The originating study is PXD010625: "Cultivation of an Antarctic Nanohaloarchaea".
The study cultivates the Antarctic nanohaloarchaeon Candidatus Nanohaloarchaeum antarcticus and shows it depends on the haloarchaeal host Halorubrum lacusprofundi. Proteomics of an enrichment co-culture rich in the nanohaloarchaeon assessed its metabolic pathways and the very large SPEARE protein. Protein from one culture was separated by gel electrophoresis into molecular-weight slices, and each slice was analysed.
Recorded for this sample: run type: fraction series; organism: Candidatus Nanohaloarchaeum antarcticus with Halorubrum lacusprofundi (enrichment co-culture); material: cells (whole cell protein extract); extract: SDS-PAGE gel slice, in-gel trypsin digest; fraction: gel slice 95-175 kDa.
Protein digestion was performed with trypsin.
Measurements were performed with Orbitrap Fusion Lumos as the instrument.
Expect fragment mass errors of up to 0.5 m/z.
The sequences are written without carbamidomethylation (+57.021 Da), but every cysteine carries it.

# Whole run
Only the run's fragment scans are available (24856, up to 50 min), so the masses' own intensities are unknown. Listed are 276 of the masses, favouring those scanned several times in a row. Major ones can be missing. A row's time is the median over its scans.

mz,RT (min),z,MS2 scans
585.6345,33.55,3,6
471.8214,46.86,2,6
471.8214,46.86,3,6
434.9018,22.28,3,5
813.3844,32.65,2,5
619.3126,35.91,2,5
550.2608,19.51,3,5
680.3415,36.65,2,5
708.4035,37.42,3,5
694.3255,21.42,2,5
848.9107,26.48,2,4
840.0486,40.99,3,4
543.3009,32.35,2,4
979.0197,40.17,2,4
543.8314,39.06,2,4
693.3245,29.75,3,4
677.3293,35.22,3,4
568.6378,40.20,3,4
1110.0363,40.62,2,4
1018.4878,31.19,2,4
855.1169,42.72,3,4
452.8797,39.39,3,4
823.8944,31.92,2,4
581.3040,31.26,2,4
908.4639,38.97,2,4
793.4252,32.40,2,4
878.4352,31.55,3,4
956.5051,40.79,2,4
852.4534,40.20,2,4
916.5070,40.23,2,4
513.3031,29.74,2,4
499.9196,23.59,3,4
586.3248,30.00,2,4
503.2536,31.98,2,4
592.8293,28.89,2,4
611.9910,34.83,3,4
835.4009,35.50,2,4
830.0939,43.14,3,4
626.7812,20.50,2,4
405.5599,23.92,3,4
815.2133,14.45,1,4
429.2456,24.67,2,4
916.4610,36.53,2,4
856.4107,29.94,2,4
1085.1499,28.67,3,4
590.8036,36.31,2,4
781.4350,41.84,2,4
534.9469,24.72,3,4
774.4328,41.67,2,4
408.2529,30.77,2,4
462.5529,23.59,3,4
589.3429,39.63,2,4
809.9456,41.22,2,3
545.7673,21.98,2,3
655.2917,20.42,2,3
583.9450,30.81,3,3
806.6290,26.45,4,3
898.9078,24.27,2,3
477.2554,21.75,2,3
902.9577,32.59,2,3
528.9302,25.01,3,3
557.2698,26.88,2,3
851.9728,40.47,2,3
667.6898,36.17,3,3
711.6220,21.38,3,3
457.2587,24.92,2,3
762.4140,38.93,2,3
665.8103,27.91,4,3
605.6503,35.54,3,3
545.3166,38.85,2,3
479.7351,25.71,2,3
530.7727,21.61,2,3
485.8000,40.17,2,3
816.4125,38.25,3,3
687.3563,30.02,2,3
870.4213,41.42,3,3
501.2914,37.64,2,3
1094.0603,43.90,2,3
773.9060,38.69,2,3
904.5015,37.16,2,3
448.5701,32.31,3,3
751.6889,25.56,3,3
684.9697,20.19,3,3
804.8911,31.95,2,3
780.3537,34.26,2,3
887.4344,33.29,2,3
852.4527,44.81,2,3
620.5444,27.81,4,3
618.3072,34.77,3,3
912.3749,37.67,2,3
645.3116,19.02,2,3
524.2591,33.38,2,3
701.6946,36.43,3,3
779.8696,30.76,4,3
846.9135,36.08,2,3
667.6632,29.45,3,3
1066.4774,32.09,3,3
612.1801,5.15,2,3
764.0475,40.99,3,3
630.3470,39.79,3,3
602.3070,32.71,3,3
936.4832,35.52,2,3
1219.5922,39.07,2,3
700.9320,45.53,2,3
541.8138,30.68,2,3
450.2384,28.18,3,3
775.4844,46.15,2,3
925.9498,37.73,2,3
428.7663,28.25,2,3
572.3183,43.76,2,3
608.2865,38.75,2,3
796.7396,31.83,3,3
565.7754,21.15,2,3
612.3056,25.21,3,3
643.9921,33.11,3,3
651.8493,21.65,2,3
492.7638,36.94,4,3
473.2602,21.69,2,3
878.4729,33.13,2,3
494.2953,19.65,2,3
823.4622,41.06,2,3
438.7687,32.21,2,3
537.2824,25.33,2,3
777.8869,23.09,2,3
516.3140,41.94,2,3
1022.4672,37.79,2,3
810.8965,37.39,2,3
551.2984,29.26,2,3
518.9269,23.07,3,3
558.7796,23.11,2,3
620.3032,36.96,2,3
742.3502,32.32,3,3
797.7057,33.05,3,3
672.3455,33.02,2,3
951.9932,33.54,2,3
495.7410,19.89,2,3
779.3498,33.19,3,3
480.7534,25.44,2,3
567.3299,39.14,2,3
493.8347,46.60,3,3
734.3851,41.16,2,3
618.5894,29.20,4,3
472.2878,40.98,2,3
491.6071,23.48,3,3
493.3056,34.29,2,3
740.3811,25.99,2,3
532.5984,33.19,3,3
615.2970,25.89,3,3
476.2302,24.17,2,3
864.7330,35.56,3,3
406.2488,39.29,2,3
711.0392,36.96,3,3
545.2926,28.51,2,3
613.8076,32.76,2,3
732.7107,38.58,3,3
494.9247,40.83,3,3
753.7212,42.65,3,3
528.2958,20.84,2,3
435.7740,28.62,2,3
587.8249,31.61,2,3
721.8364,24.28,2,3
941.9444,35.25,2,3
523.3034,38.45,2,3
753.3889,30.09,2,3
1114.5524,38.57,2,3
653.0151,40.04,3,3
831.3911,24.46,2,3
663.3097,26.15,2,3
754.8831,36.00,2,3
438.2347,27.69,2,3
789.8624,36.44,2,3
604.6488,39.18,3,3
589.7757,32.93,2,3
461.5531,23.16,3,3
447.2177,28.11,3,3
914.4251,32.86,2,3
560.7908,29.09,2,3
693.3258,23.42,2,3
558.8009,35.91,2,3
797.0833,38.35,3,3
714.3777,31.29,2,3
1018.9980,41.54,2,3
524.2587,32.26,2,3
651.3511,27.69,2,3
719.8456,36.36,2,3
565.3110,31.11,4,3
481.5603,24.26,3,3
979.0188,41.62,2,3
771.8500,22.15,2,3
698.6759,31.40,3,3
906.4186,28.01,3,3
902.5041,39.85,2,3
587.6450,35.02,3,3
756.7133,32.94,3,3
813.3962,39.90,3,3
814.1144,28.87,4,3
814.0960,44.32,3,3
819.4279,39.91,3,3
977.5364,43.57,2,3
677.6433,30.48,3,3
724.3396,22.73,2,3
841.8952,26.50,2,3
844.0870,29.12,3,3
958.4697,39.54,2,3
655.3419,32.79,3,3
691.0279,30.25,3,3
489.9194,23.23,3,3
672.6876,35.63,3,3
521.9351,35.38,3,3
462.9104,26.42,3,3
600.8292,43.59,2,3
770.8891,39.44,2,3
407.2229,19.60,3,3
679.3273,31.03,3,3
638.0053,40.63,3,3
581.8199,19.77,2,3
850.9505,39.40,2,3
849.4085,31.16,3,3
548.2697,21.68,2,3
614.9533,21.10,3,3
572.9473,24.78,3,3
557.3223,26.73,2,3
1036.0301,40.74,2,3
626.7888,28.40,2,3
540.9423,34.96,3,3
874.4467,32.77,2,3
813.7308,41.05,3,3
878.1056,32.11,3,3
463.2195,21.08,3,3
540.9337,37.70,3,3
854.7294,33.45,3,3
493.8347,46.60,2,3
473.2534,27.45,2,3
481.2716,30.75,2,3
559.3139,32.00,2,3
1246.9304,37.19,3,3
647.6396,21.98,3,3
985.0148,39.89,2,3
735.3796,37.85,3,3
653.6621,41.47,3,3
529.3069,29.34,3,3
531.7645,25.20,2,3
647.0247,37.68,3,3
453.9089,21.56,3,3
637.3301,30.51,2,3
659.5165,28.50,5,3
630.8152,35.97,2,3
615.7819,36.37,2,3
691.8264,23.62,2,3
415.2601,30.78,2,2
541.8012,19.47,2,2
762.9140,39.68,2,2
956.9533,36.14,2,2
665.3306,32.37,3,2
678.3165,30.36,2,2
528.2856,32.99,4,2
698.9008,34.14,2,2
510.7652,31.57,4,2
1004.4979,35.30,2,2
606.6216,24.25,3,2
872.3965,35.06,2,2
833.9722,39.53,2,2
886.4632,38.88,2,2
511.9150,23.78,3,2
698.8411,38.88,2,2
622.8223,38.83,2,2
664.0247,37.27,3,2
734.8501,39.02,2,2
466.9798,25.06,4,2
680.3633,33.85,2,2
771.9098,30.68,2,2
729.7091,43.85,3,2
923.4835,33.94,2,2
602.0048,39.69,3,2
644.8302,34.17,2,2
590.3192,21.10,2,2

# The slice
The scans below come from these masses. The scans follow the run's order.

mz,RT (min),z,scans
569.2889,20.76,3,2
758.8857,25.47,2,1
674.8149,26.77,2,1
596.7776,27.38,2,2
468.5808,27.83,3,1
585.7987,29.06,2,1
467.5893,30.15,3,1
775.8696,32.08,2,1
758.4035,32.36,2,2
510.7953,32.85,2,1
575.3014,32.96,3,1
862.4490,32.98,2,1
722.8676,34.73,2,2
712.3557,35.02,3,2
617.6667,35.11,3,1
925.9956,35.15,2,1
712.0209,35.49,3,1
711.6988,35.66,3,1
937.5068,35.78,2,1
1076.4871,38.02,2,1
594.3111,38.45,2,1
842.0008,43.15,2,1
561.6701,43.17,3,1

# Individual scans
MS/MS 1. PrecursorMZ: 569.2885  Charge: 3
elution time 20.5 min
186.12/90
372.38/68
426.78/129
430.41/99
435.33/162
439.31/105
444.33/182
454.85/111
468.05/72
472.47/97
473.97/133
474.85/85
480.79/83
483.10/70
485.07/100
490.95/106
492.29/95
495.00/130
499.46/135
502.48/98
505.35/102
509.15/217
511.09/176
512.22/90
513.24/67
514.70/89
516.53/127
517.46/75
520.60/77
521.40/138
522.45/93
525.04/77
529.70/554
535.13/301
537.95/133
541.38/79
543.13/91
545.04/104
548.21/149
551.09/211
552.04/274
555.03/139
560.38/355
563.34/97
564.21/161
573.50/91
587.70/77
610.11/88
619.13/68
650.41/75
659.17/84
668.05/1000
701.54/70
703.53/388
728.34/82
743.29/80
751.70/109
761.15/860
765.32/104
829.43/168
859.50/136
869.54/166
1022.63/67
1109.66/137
Sequences that fit:
* GKDAPQSYTGKEPATR	99%
Peak identities: 186.12 b2, 372.38 b4, 430.41 y8++, 444.33 y4, 573.50 y5, 668.05 y12++, 701.54 y6, 703.53 y13++, 761.15 y14++, 829.43 b8-H2O, 859.50 y8, 1022.63 y9, 1109.66 y10

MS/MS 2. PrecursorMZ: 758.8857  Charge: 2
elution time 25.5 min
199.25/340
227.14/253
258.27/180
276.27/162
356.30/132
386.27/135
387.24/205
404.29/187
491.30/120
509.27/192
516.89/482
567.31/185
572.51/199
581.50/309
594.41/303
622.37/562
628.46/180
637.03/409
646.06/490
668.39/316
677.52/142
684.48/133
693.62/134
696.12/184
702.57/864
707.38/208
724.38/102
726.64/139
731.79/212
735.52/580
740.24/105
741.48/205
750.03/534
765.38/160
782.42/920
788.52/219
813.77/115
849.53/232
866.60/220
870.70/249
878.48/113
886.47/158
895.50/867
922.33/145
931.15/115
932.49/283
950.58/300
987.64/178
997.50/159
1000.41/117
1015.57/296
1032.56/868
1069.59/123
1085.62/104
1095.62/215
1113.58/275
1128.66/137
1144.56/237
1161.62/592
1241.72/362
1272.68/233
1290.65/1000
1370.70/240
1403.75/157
Sequences that fit:
* ILQ[Deamidated]EHINTYQEK	99%
Peak identities: 199.25 a2, 227.14 b2, 258.27 y2-H2O, 276.27 y2, 356.30 b3, 386.27 y3-H2O, 387.24 y3-NH3, 404.29 y3, 516.89 y8++, 567.31 y4, 572.51 y9-H2O++, 581.50 y9++, 594.41 a5, 622.37 b5, 646.06 y10++, 668.39 y5, 702.57 y11++, 735.52 b6, 750.03 precursor-H2O++, 765.38 y6-NH3, 782.42 y6, 849.53 b7, 878.48 y7-NH3, 895.50 y7, 932.49 b8-H2O, 950.58 b8, 1015.57 y8-NH3, 1032.56 y8, 1085.62 a9, 1095.62 b9-H2O, 1113.58 b9, 1144.56 y9-NH3, 1161.62 y9, 1241.72 b10, 1272.68 y10-H2O, 1290.65 y10, 1370.70 b11, 1403.75 y11

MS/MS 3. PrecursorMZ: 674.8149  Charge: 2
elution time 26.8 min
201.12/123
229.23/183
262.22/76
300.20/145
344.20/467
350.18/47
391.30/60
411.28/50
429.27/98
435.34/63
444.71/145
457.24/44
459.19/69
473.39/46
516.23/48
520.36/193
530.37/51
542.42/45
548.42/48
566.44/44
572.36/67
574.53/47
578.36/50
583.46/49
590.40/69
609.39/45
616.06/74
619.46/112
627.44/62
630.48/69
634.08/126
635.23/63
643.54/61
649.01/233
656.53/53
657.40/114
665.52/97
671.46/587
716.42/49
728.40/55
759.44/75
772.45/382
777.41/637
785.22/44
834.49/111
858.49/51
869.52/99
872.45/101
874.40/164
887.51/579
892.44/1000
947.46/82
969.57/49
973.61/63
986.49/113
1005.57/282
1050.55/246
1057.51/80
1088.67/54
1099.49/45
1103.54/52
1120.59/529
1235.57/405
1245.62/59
Sequences that fit:
* LDDLDTGVEESR	99%
Peak identities: 201.12 a2, 229.23 b2, 262.22 y2, 344.20 b3, 391.30 y3, 429.27 a4, 457.24 b4, 520.36 y4, 572.36 b5, 619.46 y5, 759.44 y7-H2O, 777.41 y7, 874.40 y8-H2O, 892.44 y8, 1005.57 y9, 1103.54 y10-NH3, 1120.59 y10, 1235.57 y11

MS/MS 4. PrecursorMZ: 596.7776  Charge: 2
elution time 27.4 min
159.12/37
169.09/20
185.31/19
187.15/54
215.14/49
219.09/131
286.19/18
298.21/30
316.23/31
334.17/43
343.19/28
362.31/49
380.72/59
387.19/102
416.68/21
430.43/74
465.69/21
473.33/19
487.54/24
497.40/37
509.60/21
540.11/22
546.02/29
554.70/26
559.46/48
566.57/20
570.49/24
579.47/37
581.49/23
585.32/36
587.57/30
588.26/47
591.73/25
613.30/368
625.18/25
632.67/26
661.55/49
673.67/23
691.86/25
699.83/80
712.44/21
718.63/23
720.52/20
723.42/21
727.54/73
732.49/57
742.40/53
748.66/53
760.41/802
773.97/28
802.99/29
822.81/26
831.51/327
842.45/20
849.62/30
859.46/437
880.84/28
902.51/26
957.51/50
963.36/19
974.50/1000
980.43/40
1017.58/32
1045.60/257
Sequences that fit:
* RTEPEFVDAE	95%
Peak identities: 219.09 y2, 316.23 y3-H2O, 334.17 y3, 387.19 b3, 585.32 a5, 613.30 b5, 742.40 b6-H2O, 760.41 b6, 831.51 a7, 842.45 b7-NH3, 859.46 b7, 957.51 b8-NH3, 974.50 b8, 1045.60 b9

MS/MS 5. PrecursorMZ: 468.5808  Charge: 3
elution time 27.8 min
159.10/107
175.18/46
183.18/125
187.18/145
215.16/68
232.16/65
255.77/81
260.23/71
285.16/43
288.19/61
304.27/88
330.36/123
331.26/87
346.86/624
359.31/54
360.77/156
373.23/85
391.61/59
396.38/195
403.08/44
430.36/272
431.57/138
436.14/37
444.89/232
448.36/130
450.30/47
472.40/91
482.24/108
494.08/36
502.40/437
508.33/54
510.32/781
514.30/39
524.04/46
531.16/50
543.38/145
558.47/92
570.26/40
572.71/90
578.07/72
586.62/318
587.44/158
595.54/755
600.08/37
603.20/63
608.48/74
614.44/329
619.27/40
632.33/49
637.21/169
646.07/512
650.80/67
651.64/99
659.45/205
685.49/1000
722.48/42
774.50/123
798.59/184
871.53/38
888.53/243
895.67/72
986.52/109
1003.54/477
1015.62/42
Sequences that fit:
* LTWDNDTKVVGR	99%
Peak identities: 159.10 W immonium, 175.18 y1, 187.18 a2, 232.16 y2, 330.36 y6++, 331.26 y3, 373.23 a3 or b6++, 430.36 y4, 444.89 y8++, 502.40 y9++, 558.47 y5, 586.62 b10++ or y10-H2O++, 595.54 y10++, 646.07 y11++, 659.45 y6, 774.50 y7, 871.53 y8-NH3, 888.53 y8, 986.52 y9-NH3, 1003.54 y9

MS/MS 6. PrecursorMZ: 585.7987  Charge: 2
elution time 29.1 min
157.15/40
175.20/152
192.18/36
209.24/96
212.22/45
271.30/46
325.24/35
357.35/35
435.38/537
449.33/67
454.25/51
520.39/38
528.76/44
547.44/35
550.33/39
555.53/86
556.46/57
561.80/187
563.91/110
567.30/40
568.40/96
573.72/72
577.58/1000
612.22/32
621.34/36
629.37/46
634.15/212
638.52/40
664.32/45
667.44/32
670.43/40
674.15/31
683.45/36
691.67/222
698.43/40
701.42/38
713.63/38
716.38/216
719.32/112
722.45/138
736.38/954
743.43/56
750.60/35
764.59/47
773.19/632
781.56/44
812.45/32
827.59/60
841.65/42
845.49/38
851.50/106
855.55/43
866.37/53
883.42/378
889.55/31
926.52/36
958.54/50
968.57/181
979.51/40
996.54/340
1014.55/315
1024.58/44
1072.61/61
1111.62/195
Sequences that fit:
* RYEATDFLR	99%
Peak identities: 157.15 y1-H2O, 175.20 y1, 271.30 y2-NH3, 435.38 y3, 449.33 b3, 520.39 b4, 550.33 y4, 621.34 b5, 719.32 b6-NH3, 722.45 y6, 736.38 b6, 851.50 y7, 866.37 b7-NH3, 883.42 b7, 968.57 a8, 979.51 b8-NH3, 996.54 b8, 1014.55 y8

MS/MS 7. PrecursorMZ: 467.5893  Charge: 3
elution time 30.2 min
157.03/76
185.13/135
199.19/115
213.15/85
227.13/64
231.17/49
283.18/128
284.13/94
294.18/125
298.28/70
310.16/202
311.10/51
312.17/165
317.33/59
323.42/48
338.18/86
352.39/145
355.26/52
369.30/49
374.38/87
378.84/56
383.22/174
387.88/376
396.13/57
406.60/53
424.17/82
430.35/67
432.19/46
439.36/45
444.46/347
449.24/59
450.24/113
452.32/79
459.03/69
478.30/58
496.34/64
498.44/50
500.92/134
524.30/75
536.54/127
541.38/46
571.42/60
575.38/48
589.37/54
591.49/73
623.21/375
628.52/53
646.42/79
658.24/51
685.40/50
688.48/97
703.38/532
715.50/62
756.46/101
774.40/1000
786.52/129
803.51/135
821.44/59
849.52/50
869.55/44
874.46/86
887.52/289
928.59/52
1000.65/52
Sequences that fit:
* ETVALIAGGHTFGK	99%
Peak identities: 213.15 b2-H2O, 231.17 b2, 312.17 b3-H2O, 352.39 y7++, 383.22 b4-H2O, 387.88 y8++, 444.46 y9++, 452.32 y4, 496.34 b5-H2O, 500.92 y10++, 536.54 y11++, 571.42 y5-H2O, 589.37 y5, 646.42 y6, 703.38 y7, 774.40 y8, 887.52 y9, 1000.65 y10

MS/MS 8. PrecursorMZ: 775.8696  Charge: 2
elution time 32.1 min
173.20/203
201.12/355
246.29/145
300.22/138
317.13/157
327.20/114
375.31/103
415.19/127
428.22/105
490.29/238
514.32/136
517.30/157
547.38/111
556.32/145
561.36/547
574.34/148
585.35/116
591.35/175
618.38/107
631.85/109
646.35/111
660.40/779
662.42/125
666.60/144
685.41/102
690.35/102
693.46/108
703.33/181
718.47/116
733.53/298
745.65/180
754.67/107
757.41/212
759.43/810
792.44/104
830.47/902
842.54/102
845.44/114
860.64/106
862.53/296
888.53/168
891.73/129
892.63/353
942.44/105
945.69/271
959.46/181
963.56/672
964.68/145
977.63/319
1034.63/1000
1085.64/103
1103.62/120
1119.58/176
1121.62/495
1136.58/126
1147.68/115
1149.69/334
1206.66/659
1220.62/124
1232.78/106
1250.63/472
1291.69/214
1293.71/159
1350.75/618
Sequences that fit:
* AEGSGDGFAVVADEVK	99%
Peak identities: 173.20 a2, 201.12 b2, 246.29 y2, 317.13 a4, 327.20 b4-H2O, 375.31 y3, 490.29 y4, 517.30 b6, 556.32 b7-H2O, 561.36 y5, 574.34 b7, 660.40 y6, 703.33 b8-H2O, 759.43 y7, 792.44 b9, 830.47 y8, 977.63 y9, 1034.63 y10, 1149.69 y11, 1206.66 y12, 1293.71 y13, 1350.75 y14

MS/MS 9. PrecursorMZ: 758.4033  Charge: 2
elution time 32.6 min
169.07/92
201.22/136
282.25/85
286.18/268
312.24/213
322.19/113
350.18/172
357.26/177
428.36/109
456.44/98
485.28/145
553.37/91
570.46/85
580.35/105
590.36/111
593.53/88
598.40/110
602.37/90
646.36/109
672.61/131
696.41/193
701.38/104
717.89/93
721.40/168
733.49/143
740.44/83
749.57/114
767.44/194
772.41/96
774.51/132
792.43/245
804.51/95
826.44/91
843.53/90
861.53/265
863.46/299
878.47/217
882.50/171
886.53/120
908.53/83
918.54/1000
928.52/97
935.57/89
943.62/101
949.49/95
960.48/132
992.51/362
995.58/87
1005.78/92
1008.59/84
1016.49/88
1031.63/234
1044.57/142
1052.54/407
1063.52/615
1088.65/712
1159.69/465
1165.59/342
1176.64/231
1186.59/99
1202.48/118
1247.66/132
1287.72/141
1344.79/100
Sequences that fit:
* DLGAAGLGGASSELVAK	99%
Peak identities: 201.22 a2 or y2-NH3, 286.18 b3, 357.26 b4, 428.36 b5, 485.28 b6, 570.46 a7, 580.35 b7-H2O, 598.40 b7, 646.36 y6, 733.49 y7, 749.57 precursor-H2O++, 804.51 y8, 843.53 y9-H2O, 861.53 y9, 918.54 y10, 1031.63 y11, 1088.65 y12, 1159.69 y13, 1287.72 y15

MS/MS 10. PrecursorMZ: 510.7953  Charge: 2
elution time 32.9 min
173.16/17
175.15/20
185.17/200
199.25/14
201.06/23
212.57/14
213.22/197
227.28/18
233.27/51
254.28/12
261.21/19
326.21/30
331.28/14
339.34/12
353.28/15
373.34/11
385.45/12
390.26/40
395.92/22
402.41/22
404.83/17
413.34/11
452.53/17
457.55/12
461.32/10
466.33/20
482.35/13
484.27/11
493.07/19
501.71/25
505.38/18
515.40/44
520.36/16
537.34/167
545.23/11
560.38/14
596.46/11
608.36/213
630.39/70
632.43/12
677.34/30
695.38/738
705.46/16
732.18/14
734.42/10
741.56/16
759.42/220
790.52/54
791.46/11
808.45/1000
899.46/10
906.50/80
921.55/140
Sequences that fit:
* VLLSAFTNR	99%
Peak identities: 175.15 y1, 185.17 a2, 213.22 b2, 326.21 b3, 390.26 y3, 395.92 y7-H2O++, 501.71 precursor-H2O++, 537.34 y4, 608.36 y5, 677.34 y6-H2O, 695.38 y6, 790.52 y7-H2O, 808.45 y7, 921.55 y8

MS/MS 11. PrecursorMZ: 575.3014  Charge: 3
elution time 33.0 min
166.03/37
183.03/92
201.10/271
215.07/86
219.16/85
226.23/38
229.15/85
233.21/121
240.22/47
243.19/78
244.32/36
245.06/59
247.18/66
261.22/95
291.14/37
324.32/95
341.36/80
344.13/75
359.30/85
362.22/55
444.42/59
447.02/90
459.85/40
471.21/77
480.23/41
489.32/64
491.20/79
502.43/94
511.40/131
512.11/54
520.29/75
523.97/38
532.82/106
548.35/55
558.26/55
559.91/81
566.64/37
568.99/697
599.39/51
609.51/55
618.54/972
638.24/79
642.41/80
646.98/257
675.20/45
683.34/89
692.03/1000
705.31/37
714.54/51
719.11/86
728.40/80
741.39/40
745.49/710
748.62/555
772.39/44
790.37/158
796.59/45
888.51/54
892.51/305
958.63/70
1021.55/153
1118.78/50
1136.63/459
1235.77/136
Sequences that fit:
* EVLFVDEFPKTQSGK	99%
Peak identities: 201.10 a2, 229.15 b2, 291.14 y3, 324.32 b3-H2O, 341.36 y9+++, 447.02 y8++, 471.21 b4-H2O, 489.32 b4, 502.43 y9-H2O++ or y5-H2O, 511.40 y9++, 520.29 y5, 559.91 y10-H2O++, 568.99 y10++, 618.54 y11++, 683.34 y12-NH3++ or y12-H2O++, 692.03 y12++, 728.40 y7-NH3, 745.49 y7, 748.62 y13++, 892.51 y8, 1021.55 y9, 1136.63 y10, 1235.77 y11

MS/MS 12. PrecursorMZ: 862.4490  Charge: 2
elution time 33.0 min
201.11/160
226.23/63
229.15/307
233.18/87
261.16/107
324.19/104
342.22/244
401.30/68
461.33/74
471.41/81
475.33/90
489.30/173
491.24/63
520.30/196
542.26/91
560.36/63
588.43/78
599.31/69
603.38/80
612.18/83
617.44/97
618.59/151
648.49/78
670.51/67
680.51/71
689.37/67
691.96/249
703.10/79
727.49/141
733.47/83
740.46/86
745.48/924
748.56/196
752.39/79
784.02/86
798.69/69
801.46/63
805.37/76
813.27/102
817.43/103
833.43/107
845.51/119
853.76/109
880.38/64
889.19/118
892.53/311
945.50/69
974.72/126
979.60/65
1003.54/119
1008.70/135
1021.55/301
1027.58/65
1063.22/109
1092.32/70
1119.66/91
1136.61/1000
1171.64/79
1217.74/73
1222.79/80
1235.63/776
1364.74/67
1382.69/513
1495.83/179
The same neutral mass as scan 11, at another charge and at about the same time. The peaks in common include that scan's y7, y8, y9, y10, y11, y11++, y12++ and y13++.
Sequences that fit:
* EVLFVDEFPKTQSGK	99%
Peak identities: 201.11 a2, 229.15 b2, 324.19 b3-H2O, 342.22 b3, 401.30 y4-H2O, 461.33 a4, 471.41 b4-H2O, 489.30 b4, 520.30 y5, 560.36 a5, 588.43 b5, 618.59 y11++, 648.49 y6, 691.96 y12++, 727.49 y7-H2O, 745.48 y7, 748.56 y13++, 853.76 precursor-H2O++, 892.53 y8, 979.60 b8, 1003.54 y9-H2O, 1021.55 y9, 1119.66 y10-NH3, 1136.61 y10, 1217.74 y11-H2O, 1235.63 y11, 1364.74 y12-H2O, 1382.69 y12, 1495.83 y13

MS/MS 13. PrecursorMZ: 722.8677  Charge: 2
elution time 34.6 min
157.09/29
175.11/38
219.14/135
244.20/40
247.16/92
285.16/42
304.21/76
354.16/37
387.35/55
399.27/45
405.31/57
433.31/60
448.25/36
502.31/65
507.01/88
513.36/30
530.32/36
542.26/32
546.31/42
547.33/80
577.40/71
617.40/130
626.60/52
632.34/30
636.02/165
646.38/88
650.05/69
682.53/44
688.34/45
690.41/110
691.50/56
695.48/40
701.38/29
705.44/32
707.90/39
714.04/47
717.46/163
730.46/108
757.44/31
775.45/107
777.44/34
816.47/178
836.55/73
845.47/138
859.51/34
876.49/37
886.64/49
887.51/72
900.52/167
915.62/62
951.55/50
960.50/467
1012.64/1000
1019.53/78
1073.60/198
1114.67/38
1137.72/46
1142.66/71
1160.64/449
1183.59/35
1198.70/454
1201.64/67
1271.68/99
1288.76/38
Sequences that fit:
* GVQSLDDIDDLVR	50%
* GVQSLDDIDDIVR	50%
The I/L forms fit the peaks equally well.
Peak identities for the leading candidate: 175.11 y1, 285.16 b3, 354.16 b4-H2O, 387.35 y3, 502.31 y4, 617.40 y5, 636.02 y11-H2O++, 714.04 precursor-H2O++, 730.46 y6, 845.47 y7, 960.50 y8, 1073.60 y9, 1142.66 y10-H2O, 1160.64 y10, 1271.68 y11-NH3, 1288.76 y11

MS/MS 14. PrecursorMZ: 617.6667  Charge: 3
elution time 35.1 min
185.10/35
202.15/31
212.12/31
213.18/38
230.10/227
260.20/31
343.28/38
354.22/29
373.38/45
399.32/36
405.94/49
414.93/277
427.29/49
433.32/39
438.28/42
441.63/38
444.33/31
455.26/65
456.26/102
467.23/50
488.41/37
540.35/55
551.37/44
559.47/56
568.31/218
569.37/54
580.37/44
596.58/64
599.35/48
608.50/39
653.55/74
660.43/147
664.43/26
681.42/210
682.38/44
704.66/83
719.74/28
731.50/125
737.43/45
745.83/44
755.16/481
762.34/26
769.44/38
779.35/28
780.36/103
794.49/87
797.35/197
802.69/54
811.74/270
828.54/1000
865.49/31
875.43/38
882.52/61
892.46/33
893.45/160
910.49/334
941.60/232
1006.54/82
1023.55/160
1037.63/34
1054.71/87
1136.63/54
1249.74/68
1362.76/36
Sequences that fit:
* DNITTDHIIPATADILK	99%
Peak identities: 202.15 a2, 212.12 b2-H2O, 213.18 b2-NH3, 230.10 b2, 260.20 y2, 343.28 b3, 373.38 y3, 399.32 b7++, 414.93 y8++, 427.29 b4-NH3, 444.33 b4, 488.41 y4, 559.47 y5, 660.43 y6, 704.66 y13++, 731.50 y7, 755.16 y14++, 769.44 a7, 779.35 b7-H2O, 780.36 b7-NH3, 797.35 b7, 811.74 y15++, 828.54 y8, 892.46 b8-H2O, 893.45 b8-NH3, 910.49 b8, 941.60 y9, 1006.54 b9-NH3, 1023.55 b9, 1037.63 y10-NH3, 1054.71 y10

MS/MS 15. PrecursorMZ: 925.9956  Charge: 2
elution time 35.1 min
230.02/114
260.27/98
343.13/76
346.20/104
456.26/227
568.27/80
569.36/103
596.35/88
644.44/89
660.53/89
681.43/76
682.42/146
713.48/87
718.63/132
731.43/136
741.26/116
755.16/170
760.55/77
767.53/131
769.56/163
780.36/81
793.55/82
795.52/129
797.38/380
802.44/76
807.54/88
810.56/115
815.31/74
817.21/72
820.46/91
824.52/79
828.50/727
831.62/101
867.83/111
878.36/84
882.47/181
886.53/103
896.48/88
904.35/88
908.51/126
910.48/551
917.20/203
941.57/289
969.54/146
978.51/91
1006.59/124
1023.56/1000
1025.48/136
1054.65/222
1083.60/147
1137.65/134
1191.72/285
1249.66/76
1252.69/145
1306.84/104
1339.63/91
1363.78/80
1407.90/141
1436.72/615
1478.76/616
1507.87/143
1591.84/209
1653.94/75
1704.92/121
Same neutral mass as scan 14, in a different charge state and at about the same time. Recurring here: that scan's b9, y2, y6, y7, y8, y9, y10 and y14++.
Sequences that fit:
* DNITTDHIIPATADILK	99%
Peak identities: 230.02 b2, 260.27 y2, 343.13 b3, 596.35 y11++ or b11++, 660.53 y6, 682.42 b13++, 713.48 y7-H2O, 731.43 y7, 755.16 y14++, 780.36 b7-NH3, 797.38 b7, 802.44 y15-H2O++, 810.56 y8-H2O, 828.50 y8, 882.47 a8, 910.48 b8, 917.20 precursor-H2O++, 941.57 y9, 1006.59 b9-NH3, 1023.56 b9, 1054.65 y10, 1191.72 y11, 1306.84 y12, 1363.78 b13, 1407.90 y13, 1478.76 b14, 1591.84 b15, 1704.92 b16

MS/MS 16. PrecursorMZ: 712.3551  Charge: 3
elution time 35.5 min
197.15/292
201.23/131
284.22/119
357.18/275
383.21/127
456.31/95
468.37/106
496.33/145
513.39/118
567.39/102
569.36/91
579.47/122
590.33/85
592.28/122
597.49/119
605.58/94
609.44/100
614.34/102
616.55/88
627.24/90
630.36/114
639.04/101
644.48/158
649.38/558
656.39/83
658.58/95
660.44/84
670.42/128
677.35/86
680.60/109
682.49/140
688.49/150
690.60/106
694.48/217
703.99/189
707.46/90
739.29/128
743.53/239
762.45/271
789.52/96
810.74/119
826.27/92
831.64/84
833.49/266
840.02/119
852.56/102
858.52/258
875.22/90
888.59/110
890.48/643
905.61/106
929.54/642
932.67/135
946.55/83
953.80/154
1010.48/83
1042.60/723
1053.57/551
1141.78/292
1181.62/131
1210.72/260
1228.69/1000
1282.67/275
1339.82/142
Sequences that fit:
* DLQVGPEITQYGALGGQMEK as its M+1 isotope	99%
Peak identities: 201.23 a2, 357.18 b3, 456.31 b4, 496.33 b5-NH3, 513.39 b5, 592.28 y5, 649.38 y6, 739.29 b7, 743.53 b14++, 762.45 y7, 833.49 y8, 840.02 y16++, 852.56 b8, 890.48 y9, 929.54 b18++, 953.80 y18++, 1053.57 y10, 1181.62 y11, 1282.67 y12

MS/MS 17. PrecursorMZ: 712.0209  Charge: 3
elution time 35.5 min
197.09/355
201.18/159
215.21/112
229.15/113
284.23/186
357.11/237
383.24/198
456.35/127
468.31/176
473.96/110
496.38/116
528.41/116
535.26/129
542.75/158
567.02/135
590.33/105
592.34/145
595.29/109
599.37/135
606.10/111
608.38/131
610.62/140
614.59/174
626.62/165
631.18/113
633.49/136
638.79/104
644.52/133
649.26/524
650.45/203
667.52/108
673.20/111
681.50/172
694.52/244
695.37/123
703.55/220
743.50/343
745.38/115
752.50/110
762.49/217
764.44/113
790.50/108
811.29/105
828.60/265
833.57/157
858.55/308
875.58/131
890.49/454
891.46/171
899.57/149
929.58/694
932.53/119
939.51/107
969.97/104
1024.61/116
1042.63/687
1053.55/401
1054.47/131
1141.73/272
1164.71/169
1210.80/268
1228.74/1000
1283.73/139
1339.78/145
Sequences that fit:
* DLQVGPEITQYGALGGQMEK	99%
Peak identities: 201.18 a2, 229.15 b2, 357.11 b3, 456.35 b4, 535.26 y4, 592.34 y5, 649.26 y6, 650.45 y6 isotope, 743.50 b14++, 745.38 y7-NH3, 762.49 y7, 811.29 y15++, 833.57 y8, 890.49 y9, 891.46 y9 isotope, 1053.55 y10, 1054.47 y10 isotope

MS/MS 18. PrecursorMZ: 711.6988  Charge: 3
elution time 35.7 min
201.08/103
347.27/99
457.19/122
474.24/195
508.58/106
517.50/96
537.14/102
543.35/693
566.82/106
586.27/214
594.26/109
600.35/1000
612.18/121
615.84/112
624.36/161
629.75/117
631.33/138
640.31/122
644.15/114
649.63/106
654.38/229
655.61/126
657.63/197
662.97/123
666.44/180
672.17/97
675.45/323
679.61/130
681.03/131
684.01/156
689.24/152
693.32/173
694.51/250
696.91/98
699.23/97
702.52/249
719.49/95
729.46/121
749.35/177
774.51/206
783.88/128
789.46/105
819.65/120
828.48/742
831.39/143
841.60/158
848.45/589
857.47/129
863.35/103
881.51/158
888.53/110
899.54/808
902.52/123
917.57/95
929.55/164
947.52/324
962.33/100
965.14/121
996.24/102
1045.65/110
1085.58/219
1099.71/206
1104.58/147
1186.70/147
Sequences that fit:
* AEQQEYVVSSIADIGPVTAR	99%
Peak identities: 201.08 b2, 347.27 y3, 457.19 b4, 543.35 y5, 586.27 b5, 600.35 y6, 749.35 b6, 774.51 y15++, 828.48 y8, 831.39 b7-NH3, 848.45 b7, 881.51 y9-H2O, 899.54 y9, 947.52 b8, 1099.71 y11, 1186.70 y12

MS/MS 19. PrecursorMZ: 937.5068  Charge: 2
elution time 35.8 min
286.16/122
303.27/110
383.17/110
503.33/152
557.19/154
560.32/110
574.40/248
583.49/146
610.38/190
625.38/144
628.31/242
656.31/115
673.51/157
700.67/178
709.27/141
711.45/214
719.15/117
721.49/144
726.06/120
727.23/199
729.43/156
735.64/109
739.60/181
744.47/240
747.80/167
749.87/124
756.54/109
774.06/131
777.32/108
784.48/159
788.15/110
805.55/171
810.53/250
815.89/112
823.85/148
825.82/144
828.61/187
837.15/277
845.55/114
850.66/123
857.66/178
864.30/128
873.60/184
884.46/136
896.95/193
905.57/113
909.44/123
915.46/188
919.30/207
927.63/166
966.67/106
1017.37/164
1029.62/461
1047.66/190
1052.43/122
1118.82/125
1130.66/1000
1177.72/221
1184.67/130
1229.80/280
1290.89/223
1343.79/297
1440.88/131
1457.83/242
Sequences that fit:
* IATMNNVTGDLAVATVVGK	99%
Peak identities: 286.16 b3, 303.27 y3, 503.33 y5, 574.40 y6, 628.31 b6-NH3, 673.51 y7, 729.43 y15++, 744.47 y8 or b7, 845.55 b8 or y17++, 857.66 y9, 884.46 b9-H2O, 1017.37 b10, 1029.62 y11, 1130.66 y12, 1184.67 b12-NH3, 1229.80 y13, 1343.79 y14, 1457.83 y15

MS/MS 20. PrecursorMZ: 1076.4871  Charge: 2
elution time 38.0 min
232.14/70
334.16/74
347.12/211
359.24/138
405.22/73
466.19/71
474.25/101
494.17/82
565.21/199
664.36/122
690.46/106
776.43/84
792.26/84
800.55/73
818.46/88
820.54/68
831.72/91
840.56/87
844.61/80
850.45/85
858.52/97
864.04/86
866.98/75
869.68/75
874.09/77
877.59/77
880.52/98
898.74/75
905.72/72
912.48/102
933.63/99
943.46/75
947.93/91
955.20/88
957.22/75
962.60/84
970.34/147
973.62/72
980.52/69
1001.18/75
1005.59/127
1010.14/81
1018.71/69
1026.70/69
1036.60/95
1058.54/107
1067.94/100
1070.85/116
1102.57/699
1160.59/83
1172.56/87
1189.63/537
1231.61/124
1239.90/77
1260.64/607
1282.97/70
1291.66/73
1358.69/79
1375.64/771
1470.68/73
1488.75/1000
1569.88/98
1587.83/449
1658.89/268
Sequences that fit:
* CADFAVLDASPWEESDAIR	99%
Peak identities: 232.14 b2, 347.12 b3, 359.24 y3, 466.19 a4, 474.25 y4, 494.17 b4, 565.21 b5, 664.36 b6, 690.46 y6, 1005.59 y8, 1102.57 y9, 1172.56 y10-NH3, 1189.63 y10, 1260.64 y11, 1358.69 y12-NH3, 1375.64 y12, 1470.68 y13-H2O, 1488.75 y13, 1569.88 y14-H2O, 1587.83 y14, 1658.89 y15

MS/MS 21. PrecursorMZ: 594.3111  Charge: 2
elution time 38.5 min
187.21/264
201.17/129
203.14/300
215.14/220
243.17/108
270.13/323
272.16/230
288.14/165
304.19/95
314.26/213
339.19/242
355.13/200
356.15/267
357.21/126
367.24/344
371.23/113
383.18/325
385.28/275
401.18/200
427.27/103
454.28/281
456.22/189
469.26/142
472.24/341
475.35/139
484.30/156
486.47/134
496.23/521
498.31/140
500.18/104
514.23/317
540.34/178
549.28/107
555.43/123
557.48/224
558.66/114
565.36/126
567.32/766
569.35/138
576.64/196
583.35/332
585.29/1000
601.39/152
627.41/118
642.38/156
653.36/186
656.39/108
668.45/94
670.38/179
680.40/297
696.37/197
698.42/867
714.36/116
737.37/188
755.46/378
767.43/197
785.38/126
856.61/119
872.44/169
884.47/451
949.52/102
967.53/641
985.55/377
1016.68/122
Sequences that fit:
* EAALEALGETLA	99%
Peak identities: 201.17 b2, 203.14 y2, 272.16 b3, 304.19 y3, 367.24 b4-H2O, 385.28 b4, 472.24 y5-H2O, 496.23 b5-H2O, 514.23 b5, 567.32 b6-H2O, 656.39 y7-H2O, 670.38 a7, 680.40 b7-H2O, 698.42 b7, 737.37 b8-H2O, 755.46 b8, 884.47 b9, 967.53 b10-H2O, 985.55 b10

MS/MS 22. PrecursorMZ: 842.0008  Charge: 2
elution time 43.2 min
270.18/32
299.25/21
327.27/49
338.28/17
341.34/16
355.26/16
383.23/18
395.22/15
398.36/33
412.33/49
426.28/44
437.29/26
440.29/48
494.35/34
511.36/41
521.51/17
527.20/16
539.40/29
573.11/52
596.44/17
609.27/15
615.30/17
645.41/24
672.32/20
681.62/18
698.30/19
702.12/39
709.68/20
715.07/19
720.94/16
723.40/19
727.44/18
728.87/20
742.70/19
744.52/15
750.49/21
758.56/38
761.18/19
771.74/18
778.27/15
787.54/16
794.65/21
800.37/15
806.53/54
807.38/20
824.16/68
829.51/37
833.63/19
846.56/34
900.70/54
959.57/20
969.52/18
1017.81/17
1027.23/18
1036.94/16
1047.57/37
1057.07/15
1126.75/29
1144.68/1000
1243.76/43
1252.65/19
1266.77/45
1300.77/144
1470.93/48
Sequences that fit:
* IVGLGVPFAALNLVGSR	99%
Peak identities: 270.18 b3, 412.33 a5, 440.29 b5, 511.36 a6, 539.40 b6, 645.41 y6, 758.56 y7, 829.51 y8, 900.70 y9, 1047.57 y10, 1126.75 y11-H2O, 1144.68 y11, 1243.76 y12, 1300.77 y13, 1470.93 y15

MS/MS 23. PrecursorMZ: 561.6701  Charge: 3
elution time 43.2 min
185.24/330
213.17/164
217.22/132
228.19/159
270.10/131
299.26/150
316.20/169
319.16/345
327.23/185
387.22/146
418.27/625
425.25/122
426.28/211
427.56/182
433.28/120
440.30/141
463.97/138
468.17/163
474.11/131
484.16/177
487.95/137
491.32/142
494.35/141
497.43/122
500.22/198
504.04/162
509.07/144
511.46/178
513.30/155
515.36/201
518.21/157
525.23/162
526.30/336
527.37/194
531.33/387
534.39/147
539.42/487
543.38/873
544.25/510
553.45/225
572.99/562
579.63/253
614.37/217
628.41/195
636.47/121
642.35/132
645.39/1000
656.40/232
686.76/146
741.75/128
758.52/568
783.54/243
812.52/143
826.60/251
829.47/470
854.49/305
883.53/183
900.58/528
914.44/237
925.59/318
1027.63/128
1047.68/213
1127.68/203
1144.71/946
Same neutral mass as scan 22, in a different charge state and at about the same time. The peaks in common include scan 22's b5, b6, y6, y7, y8, y9, y10 and y11.
Sequences that fit:
* IVGLGVPFAALNLVGSR	99%
Peak identities: 185.24 a2, 213.17 b2, 319.16 y3, 418.27 y4, 440.30 b5, 531.33 y5, 539.42 b6, 572.99 y11++, 628.41 y6-NH3, 636.47 b7, 645.39 y6, 758.52 y7, 783.54 b8, 812.52 y8-NH3, 829.47 y8, 854.49 b9, 883.53 y9-NH3, 900.58 y9, 925.59 b10, 1047.68 y10, 1127.68 y11-NH3, 1144.71 y11

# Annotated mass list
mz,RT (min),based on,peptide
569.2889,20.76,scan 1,GKDAPQSYTGKEPATR
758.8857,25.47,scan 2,ILQ[Deamidated]EHINTYQEK
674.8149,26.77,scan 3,LDDLDTGVEESR
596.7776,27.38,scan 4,RTEPEFVDAE
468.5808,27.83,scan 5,LTWDNDTKVVGR
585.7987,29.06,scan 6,RYEATDFLR
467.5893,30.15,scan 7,ETVALIAGGHTFGK
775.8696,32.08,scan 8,AEGSGDGFAVVADEVK
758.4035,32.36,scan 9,DLGAAGLGGASSELVAK
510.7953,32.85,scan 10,VLLSAFTNR
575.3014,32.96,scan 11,EVLFVDEFPKTQSGK
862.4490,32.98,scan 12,EVLFVDEFPKTQSGK
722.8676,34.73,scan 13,GVQSLDDIDDLVR (I or L uncertain)
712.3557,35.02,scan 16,DLQVGPEITQYGALGGQMEK as its M+1 isotope
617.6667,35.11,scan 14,DNITTDHIIPATADILK
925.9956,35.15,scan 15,DNITTDHIIPATADILK
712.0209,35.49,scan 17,DLQVGPEITQYGALGGQMEK
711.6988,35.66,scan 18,AEQQEYVVSSIADIGPVTAR
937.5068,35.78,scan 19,IATMNNVTGDLAVATVVGK
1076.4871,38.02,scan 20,CADFAVLDASPWEESDAIR
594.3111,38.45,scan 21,EAALEALGETLA
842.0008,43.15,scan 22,IVGLGVPFAALNLVGSR
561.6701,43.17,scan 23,IVGLGVPFAALNLVGSR